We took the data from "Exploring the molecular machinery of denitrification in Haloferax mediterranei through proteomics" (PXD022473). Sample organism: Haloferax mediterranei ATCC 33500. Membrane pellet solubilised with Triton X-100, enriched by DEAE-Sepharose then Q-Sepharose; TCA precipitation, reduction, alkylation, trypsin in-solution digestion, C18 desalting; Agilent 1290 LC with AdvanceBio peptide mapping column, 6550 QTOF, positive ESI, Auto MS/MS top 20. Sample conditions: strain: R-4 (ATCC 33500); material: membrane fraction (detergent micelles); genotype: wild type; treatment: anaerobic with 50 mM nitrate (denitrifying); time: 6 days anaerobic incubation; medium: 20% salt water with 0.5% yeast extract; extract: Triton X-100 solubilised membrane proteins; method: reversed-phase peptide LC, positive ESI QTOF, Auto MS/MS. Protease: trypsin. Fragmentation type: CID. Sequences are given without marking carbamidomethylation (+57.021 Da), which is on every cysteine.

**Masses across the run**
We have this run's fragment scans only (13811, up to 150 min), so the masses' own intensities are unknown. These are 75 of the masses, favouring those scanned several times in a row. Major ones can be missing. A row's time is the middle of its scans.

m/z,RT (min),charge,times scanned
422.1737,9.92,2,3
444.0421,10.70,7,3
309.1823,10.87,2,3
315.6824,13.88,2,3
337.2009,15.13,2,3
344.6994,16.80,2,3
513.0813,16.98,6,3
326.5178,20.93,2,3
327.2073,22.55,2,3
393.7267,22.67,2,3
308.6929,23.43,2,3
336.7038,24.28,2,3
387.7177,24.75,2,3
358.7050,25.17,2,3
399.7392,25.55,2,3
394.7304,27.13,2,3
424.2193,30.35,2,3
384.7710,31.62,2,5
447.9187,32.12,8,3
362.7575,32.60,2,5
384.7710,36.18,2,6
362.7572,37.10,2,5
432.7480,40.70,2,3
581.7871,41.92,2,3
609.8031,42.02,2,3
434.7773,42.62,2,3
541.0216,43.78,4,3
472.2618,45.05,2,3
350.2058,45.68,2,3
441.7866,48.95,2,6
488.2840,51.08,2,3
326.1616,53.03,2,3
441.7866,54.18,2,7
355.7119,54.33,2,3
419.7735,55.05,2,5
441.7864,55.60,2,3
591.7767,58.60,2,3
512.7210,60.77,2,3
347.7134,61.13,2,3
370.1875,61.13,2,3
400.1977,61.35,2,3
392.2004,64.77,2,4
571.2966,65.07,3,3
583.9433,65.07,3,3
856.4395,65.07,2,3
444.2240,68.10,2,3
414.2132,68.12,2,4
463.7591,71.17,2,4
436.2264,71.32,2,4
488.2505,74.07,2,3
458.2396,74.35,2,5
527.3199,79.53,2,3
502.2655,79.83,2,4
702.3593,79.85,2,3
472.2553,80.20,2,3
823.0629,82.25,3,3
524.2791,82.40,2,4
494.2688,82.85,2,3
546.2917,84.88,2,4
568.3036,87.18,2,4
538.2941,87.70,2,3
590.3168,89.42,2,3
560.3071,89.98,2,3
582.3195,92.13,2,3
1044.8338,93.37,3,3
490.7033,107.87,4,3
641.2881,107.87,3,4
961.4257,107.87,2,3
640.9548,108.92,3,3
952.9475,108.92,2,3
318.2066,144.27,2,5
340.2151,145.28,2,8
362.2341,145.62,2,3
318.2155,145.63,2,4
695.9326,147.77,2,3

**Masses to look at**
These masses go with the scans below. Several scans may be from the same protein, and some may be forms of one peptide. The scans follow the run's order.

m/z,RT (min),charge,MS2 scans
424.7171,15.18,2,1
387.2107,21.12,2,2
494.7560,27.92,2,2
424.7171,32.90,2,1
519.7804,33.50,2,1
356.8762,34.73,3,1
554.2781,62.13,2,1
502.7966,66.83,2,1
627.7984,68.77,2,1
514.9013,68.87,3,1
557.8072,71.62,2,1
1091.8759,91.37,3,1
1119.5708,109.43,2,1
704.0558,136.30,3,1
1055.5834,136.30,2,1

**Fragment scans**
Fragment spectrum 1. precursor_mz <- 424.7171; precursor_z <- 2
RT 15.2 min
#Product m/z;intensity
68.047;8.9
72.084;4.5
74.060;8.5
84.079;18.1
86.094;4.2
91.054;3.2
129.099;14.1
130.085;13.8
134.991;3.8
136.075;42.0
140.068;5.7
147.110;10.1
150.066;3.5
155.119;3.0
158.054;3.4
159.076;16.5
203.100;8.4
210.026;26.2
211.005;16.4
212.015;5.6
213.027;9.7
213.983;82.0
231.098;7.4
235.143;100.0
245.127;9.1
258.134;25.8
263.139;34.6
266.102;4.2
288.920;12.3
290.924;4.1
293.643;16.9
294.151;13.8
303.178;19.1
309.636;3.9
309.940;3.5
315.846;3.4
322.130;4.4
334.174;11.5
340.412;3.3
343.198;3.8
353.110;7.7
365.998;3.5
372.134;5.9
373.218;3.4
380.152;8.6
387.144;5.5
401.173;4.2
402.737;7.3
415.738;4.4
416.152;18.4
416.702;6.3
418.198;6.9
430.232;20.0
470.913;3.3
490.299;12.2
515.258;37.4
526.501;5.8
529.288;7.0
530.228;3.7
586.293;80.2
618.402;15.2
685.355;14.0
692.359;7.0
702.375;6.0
Peak identities:
303.18 y3 +GAR
418.20 y4 +D
515.26 y5 +P
258.13 y5++
586.29 y6 +A
685.36 y7 +V
263.14 b2 +YV
334.17 b3 +A
401.17 y4-NH3
245.13 b2-H2O
235.14 a2
72.08 imm(V)
136.08 imm(Y)
ID: YVAPDGAR, almost certain, 99%

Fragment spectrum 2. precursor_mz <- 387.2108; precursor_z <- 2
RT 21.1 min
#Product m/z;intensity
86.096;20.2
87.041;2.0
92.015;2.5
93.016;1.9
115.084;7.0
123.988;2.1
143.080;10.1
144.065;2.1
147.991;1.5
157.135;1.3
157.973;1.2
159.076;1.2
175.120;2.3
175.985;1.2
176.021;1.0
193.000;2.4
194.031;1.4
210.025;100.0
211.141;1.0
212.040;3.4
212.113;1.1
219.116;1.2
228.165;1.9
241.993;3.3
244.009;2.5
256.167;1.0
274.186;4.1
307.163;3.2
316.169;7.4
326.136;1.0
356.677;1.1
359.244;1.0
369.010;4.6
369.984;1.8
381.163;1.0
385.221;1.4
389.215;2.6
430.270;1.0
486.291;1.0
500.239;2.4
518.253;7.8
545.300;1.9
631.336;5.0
Peak identities:
175.12 y1 +R
274.19 y2 +V
389.22 y3 +D
518.25 y4 +E
631.34 y5 +I
316.17 y5++
143.08 b2 +AA
256.17 b3 +I
500.24 b5 +ED
115.08 a2
86.10 imm(L/I)
ID: AAIEDVR, highly likely, 95%

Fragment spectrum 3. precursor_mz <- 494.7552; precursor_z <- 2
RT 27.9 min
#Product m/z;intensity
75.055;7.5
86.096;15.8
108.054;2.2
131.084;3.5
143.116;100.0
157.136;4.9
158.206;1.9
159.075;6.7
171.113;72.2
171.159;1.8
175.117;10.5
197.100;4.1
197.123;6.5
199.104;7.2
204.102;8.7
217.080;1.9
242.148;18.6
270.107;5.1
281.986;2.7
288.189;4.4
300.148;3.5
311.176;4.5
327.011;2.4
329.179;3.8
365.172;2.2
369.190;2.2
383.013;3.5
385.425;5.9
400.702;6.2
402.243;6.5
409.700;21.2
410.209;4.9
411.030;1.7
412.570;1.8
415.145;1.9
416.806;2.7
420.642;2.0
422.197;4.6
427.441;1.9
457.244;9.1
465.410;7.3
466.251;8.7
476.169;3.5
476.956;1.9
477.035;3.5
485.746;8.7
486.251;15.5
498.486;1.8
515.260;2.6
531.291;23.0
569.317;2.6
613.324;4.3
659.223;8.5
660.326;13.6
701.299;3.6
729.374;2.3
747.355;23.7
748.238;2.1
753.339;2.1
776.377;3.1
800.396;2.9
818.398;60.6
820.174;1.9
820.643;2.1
Peak identities:
175.12 y1 +R
402.24 y3 +NL
531.29 y4 +E
660.33 y5 +E
747.36 y6 +S
818.40 y7 +A
409.70 y7++
466.25 y8++ +L
171.11 b2 +GL
242.15 b3 +A
329.18 b4 +S
701.30 b7 +EEN
365.17 y6-H2O++
800.40 y7-H2O
400.70 y7-H2O++
457.24 y8-H2O++
143.12 a2
485.75 prec-H2O++
159.08 internal-AS
217.08 internal-SE
86.10 imm(L/I)
ID: GLASEENLR, almost certain, 99%

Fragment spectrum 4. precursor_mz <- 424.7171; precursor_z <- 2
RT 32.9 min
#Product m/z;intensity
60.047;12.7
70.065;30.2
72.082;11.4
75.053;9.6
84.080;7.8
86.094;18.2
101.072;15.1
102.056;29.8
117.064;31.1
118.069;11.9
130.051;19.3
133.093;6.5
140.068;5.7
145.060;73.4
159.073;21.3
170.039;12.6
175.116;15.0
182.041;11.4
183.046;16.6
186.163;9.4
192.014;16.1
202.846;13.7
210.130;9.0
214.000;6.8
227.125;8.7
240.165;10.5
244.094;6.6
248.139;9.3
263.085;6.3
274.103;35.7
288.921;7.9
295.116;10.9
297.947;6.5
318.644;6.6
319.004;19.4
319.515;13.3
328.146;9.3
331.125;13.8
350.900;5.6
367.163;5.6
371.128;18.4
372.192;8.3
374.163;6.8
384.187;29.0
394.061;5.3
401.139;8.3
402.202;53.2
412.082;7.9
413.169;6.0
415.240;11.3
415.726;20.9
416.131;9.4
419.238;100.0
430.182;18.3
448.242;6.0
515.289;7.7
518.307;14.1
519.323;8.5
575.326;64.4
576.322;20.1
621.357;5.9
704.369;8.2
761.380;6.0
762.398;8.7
Peak identities:
175.12 y1 +R
419.24 y3 +PF
518.31 y4 +V
575.33 y5 +G
704.37 y6 +E
145.06 b2 +SG
274.10 b3 +E
331.13 b4 +G
372.19 y7-H2O++
117.06 a2
244.09 internal-GEG
70.07 imm(P)
72.08 imm(V)
102.06 imm(E)
ID: SGEGVPFR, almost certain, 99%

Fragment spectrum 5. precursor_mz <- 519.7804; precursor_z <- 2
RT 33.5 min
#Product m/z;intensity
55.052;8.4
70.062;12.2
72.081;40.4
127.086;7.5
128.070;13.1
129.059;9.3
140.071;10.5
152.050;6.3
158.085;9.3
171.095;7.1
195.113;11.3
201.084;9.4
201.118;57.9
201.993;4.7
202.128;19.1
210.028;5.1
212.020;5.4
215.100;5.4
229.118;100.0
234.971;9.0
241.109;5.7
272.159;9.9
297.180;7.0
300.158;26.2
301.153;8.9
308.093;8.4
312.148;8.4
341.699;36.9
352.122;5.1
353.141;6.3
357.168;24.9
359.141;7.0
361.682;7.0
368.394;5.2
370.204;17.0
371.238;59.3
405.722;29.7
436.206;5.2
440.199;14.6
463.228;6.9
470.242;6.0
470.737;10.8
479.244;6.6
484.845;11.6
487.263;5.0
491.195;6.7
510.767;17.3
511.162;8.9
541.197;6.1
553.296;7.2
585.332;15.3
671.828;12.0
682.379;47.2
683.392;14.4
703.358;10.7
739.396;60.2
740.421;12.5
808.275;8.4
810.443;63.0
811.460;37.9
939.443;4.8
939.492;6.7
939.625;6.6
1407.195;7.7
Peak identities:
371.24 y3 +PVR
585.33 y5 +VD
682.38 y6 +P
341.70 y6++
739.40 y7 +G
370.20 y7++
810.44 y8 +A
405.72 y8++
939.49 y9 +E
470.24 y9++
229.12 b2 +VE
300.16 b3 +A
553.30 b6 +GPV
272.16 a3
215.10 internal-VD
72.08 imm(V)
ID: VEAGPVDPVR, almost certain, 99%

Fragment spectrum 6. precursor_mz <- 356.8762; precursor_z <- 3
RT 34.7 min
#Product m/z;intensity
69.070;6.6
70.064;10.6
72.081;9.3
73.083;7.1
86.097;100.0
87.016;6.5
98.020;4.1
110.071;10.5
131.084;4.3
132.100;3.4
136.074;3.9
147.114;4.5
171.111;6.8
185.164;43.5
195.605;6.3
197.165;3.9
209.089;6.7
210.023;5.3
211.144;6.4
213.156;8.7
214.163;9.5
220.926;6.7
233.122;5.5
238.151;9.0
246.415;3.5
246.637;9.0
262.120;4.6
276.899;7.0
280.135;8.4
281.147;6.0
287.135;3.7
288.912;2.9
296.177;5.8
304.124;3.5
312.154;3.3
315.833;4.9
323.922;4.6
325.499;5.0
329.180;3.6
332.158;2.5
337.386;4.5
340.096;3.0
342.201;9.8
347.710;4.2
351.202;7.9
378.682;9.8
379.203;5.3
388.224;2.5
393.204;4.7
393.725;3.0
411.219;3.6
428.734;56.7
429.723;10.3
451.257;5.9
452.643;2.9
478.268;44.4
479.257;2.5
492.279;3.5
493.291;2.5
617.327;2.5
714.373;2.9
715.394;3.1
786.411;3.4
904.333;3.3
Peak identities:
147.11 y1 +K
478.27 y4 +PAY
428.73 y8++
213.16 b2 +IV
185.16 a2
351.20 prec-NH3+++
171.11 internal-VA
332.16 internal-PAY
70.06 imm(P)
72.08 imm(V)
86.10 imm(L/I)
110.07 imm(H)
136.07 imm(Y)
ID: IVAAHVPAYK, less likely, 35%

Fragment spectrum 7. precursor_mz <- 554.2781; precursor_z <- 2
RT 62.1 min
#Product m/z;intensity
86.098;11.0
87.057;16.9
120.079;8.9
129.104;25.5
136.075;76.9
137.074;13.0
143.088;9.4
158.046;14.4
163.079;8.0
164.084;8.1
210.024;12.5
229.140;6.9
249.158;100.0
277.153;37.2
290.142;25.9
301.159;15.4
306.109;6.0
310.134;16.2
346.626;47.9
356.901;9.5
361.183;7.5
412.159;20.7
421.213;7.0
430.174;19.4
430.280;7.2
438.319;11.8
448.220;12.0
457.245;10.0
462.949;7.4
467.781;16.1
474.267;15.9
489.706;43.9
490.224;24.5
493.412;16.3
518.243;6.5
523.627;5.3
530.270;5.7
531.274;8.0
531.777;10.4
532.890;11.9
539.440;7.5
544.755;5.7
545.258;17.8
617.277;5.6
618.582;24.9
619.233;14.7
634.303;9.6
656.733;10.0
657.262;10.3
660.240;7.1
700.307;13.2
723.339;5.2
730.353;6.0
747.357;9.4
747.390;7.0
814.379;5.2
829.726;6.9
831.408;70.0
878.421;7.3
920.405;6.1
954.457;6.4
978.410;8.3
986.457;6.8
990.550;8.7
Peak identities:
290.14 y2 +DR
361.18 y3 +A
474.27 y4 +L
831.41 y7 +GNW
277.15 b2 +YI
448.22 b4 +GN
634.30 b5 +W
747.39 b6 +L
457.25 y4-NH3
814.38 y7-NH3
617.28 b5-NH3
730.35 b6-NH3
249.16 a2
86.10 imm(L/I)
136.08 imm(Y)
ID: YIGNWLADR, highly likely, 90%

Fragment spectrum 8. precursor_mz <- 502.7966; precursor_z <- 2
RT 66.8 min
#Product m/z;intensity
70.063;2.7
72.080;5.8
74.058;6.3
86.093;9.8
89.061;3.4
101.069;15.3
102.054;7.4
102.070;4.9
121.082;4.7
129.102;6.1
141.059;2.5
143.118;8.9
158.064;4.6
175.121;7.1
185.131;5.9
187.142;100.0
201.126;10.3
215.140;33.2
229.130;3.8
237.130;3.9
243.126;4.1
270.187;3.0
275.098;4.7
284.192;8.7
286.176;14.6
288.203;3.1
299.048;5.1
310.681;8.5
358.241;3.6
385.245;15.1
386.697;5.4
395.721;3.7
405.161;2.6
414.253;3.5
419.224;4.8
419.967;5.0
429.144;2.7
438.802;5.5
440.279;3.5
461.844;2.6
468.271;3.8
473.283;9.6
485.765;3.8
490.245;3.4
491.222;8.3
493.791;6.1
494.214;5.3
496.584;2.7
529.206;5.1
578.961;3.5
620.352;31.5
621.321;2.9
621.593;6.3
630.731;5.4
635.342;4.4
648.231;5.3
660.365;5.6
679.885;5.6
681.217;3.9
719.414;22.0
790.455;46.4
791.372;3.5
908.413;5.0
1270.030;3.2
Peak identities:
175.12 y1 +R
288.20 y2 +I
473.28 y4 +NA
620.35 y5 +F
310.68 y5++
719.41 y6 +V
790.46 y7 +A
215.14 b2 +TI
286.18 b3 +A
385.25 b4 +V
187.14 a2
493.79 prec-H2O++
72.08 imm(V)
ID: TIAVFNAIR, almost certain, 99%

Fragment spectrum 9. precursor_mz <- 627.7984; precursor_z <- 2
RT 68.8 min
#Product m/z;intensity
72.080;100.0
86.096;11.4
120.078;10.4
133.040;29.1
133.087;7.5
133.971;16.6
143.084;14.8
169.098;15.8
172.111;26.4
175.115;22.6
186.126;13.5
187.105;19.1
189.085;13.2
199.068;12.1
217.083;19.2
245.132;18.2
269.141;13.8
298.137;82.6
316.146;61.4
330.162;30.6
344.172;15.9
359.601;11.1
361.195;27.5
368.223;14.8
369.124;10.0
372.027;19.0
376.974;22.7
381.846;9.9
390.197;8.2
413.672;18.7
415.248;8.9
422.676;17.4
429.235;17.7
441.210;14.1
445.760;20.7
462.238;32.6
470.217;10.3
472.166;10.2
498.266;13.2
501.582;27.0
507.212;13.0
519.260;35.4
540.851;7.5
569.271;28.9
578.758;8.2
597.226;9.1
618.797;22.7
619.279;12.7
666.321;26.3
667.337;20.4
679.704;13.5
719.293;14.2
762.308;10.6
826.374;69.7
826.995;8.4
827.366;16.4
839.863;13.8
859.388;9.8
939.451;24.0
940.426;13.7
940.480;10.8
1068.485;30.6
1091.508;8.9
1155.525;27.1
Peak identities:
175.12 y1 +R
361.20 y2 +W
462.24 y3 +T
519.26 y4 +G
666.32 y5 +F
826.37 y6 +C
939.45 y7 +L
470.22 y7++
1068.49 y8 +E
1155.53 y9 +S
187.11 b2 +VS
316.15 b3 +E
429.24 b4 +L
344.17 y2-NH3
569.27 y9-H2O++
169.10 b2-H2O
298.14 b3-H2O
618.80 prec-H2O++
619.28 prec-NH3++
330.16 internal-SEL
72.08 imm(V)
86.10 imm(L/I)
120.08 imm(F)
ID: VSELCFGTWR, almost certain, 99%

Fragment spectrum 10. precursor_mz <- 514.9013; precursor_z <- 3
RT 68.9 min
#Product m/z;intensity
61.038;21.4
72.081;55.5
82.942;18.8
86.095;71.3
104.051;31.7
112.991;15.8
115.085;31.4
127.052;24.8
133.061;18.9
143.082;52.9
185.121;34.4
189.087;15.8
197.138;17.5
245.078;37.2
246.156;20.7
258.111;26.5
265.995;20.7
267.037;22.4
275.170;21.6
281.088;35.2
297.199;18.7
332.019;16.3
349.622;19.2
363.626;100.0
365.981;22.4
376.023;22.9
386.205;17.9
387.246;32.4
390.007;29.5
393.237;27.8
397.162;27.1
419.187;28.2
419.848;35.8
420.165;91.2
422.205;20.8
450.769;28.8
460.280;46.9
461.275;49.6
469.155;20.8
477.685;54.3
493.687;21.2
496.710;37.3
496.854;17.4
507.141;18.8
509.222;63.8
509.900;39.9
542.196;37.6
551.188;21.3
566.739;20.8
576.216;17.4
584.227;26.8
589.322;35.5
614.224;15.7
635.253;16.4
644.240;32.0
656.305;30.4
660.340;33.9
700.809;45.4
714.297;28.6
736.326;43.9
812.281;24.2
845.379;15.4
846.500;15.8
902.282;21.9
Peak identities: no ion series assigned
ID: unknown

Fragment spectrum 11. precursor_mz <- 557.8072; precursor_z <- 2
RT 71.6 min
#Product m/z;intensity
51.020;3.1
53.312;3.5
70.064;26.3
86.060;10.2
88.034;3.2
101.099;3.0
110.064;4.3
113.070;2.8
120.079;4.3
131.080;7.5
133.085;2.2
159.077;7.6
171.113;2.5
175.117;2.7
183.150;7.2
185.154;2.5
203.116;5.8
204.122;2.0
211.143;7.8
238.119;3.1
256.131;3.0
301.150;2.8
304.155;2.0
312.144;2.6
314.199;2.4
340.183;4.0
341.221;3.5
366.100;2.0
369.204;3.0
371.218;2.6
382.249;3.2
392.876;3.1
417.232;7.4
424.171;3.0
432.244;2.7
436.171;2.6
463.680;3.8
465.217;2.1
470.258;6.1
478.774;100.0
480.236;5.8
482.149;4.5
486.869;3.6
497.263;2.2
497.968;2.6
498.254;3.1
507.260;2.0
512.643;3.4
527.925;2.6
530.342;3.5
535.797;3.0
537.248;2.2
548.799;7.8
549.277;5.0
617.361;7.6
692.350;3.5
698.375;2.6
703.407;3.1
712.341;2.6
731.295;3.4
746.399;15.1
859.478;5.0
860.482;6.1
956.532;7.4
Peak identities:
175.12 y1 +R
617.36 y5
746.40 y6 +E
859.48 y7 +I
956.53 y8 +P
478.77 y8++
159.08 b2 +GT
256.13 b3 +P
498.25 b5 +IE
698.38 b7 +SL
470.26 y8-NH3++
238.12 b3-H2O
480.24 b5-H2O
131.08 a2
548.80 prec-H2O++
183.15 internal-PI-CO
211.14 internal-PI
340.18 internal-PIE
70.06 imm(P)
ID: GTPIESLLER, almost certain, 99%

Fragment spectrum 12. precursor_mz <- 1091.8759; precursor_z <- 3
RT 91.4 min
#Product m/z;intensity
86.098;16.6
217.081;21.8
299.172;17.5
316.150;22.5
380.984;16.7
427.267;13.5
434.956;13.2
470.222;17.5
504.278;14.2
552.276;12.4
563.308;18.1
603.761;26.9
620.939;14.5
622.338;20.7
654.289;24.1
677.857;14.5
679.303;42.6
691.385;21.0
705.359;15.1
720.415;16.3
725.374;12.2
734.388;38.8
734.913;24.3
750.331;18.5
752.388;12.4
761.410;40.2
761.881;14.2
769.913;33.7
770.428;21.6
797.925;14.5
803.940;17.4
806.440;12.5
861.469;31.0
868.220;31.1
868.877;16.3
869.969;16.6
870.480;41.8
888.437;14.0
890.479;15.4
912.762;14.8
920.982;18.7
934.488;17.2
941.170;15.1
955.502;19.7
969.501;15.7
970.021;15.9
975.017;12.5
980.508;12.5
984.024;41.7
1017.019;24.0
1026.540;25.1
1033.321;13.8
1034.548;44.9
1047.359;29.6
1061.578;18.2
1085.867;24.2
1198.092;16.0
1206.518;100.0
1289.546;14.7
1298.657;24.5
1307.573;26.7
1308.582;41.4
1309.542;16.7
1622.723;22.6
Peak identities:
679.30 y5
750.33 y6 +A
1206.52 y10
603.76 y10++
1307.57 y11 +T
654.29 y11++
1622.72 y14 +SEV
888.44 b9
677.86 b14++
734.39 b15++ +L
769.91 b16++ +A
869.97 b18++ +LS
934.49 b19++ +E
984.02 b20++ +V
1034.55 b21++ +T
1289.55 y11-H2O
1298.66 y24-H2O++
761.41 b16-NH3++
861.47 b18-NH3++
975.02 b20-H2O++
1085.87 prec-H2O+++
217.08 internal-SE
316.15 internal-SEV
86.10 imm(L/I)
1308.58 y11 iso1
ID: LSAGPHPDIPVGVNLALSEVTPTEEAPEDYR, highly likely, 90%

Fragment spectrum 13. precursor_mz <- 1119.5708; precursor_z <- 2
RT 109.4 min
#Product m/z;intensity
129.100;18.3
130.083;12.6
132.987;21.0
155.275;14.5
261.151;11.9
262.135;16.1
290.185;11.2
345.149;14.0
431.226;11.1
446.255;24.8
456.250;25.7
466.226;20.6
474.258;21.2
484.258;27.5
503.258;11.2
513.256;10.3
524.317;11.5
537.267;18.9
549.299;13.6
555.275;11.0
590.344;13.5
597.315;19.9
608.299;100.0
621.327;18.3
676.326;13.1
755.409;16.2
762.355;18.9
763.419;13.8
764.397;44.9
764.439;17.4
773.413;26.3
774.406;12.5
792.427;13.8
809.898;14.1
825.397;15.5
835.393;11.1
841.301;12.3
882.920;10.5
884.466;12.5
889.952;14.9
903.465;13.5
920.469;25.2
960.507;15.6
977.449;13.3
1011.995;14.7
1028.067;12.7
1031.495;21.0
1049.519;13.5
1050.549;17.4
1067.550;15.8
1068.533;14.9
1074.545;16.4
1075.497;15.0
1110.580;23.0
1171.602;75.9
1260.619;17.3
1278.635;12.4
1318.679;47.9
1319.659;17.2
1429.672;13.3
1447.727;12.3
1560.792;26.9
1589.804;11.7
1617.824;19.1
Peak identities:
262.14 y2 +DK
466.23 y4 +GF
537.27 y5 +A
608.30 y6 +A
764.40 y8 +GV
960.51 y10 +PV
1074.55 y11 +N
1171.60 y12 +P
1318.68 y13 +F
1447.73 y14 +E
1560.79 y15 +L
1617.82 y16 +G
474.26 b5
621.33 b6 +F
920.47 b9 +GLE
1067.55 b10 +F
1278.64 b12 +PN
456.25 b5-H2O
773.41 b8-H2O
1049.52 b10-H2O
1260.62 b12-H2O
1110.58 prec-H2O++
ID: LTTSAFGLEFPNPVGVAAGFDK, almost certain, 99%

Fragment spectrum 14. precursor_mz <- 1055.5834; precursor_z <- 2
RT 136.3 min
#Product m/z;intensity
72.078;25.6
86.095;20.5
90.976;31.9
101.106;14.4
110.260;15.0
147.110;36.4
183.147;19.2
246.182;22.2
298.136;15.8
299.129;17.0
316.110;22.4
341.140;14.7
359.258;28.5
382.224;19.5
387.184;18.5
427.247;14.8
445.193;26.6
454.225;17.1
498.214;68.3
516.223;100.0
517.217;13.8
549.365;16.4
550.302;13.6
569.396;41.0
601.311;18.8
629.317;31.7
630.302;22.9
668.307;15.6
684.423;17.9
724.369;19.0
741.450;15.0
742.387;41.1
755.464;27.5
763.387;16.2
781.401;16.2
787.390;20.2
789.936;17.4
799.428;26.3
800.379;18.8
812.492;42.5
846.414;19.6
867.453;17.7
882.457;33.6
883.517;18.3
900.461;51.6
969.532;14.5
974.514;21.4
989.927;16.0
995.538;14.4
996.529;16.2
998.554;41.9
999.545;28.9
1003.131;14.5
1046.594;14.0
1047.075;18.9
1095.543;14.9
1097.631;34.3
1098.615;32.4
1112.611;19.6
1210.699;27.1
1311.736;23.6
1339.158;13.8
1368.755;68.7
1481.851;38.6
Peak identities:
147.11 y1 +K
246.18 y2 +V
359.26 y3 +L
569.40 y5 +PL
684.42 y6 +D
755.46 y7 +A
812.49 y8 +G
883.52 y9 +A
998.55 y10 +D
1097.63 y11 +V
1210.70 y12 +L
1311.74 y13 +T
1368.76 y14 +G
1481.85 y15 +L
445.19 b4
516.22 b5 +A
629.32 b6 +I
742.39 b7 +L
799.43 b8 +G
900.46 b9 +T
1112.61 b11 +LV
298.14 b3-H2O
498.21 b5-H2O
724.37 b7-H2O
781.40 b8-H2O
882.46 b9-H2O
995.54 b10-H2O
1046.59 prec-H2O++
1047.08 prec-NH3++
72.08 imm(V)
86.10 imm(L/I)
101.11 imm(K)
ID: DSLEAILGTLVDAGADPLLVK, almost certain, 99%

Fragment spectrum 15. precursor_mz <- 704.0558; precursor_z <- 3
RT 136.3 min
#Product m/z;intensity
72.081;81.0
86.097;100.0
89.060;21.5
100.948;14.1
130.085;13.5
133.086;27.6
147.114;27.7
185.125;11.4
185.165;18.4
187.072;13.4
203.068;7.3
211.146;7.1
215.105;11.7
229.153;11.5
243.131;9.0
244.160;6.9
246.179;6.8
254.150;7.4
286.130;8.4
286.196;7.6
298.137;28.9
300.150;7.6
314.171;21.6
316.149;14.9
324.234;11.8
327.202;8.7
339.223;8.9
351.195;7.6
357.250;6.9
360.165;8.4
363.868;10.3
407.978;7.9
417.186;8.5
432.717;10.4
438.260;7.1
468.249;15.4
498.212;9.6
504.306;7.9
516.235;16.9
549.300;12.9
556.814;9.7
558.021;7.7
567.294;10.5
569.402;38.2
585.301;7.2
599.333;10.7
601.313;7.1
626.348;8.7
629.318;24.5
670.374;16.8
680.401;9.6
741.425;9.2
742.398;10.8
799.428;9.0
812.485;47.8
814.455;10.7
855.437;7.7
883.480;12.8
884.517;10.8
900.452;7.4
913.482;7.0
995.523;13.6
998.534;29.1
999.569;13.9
The same neutral mass as scan 14, at another charge and at about the same time. Recurring here: that scan's b7, b8, b9, y1, y2, y5, y8 and y10.
Peak identities:
147.11 y1 +K
246.18 y2 +V
569.40 y5 +PLL
812.49 y8 +GAD
998.53 y10 +DA
741.43 y15++
203.07 b2 +DS
316.15 b3 +L
516.24 b5 +EA
629.32 b6 +I
742.40 b7 +L
799.43 b8 +G
900.45 b9 +T
130.09 y1-NH3
229.15 y2-NH3
298.14 b3-H2O
498.21 b5-H2O
995.52 b10-H2O
187.07 internal-DA
211.15 internal-PL
314.17 internal-LEA
72.08 imm(V)
86.10 imm(L/I)
ID: DSLEAILGTLVDAGADPLLVK, almost certain, 99%

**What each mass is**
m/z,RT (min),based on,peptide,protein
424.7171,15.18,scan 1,YVAPDGAR,Aldo/keto reductase (I3R3B4)
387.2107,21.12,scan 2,AAIEDVR,trxA
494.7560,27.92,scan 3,GLASEENLR,trxA
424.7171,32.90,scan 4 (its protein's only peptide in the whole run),SGEGVPFR,MFS transporter (I3R909) (rests on one peptide)
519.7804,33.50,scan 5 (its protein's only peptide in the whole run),VEAGPVDPVR,TIGR04206 family protein (I3R3D9) (rests on one peptide)
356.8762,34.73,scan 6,IVAAHVPAYK (only a guess),"dmd, if the peptide is right"
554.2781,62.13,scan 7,YIGNWLADR,Aldo/keto reductase (I3R3B4)
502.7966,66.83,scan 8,TIAVFNAIR,dmd
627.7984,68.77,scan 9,VSELCFGTWR,Aldo/keto reductase (I3R3B4)
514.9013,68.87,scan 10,no label,-
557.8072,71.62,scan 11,GTPIESLLER,pyrD
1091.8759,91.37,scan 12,LSAGPHPDIPVGVNLALSEVTPTEEAPEDYR,pyrD
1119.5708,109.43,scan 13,LTTSAFGLEFPNPVGVAAGFDK,pyrD
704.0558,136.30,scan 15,DSLEAILGTLVDAGADPLLVK,pyrD
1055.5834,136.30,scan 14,DSLEAILGTLVDAGADPLLVK,pyrD

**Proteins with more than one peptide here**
- Scans 1, 7 and 9: 3 peptides of Aldo/keto reductase (HFX_1006, I3R3B4). These scans cover residues 15-24, 71-79 and 238-245 of its 340 residues.
- Scans 2 and 3: 2 peptides of Thioredoxin (trxA, I3R404). These scans cover residues 177-192 of its 192 residues.
- Scans 11, 12, 13, 14 and 15: 4 peptides of Dihydroorotate dehydrogenase (quinone) (pyrD, I3R8P0). These scans cover residues 38-47, 56-77, 138-168 and 200-220 of its 357 residues.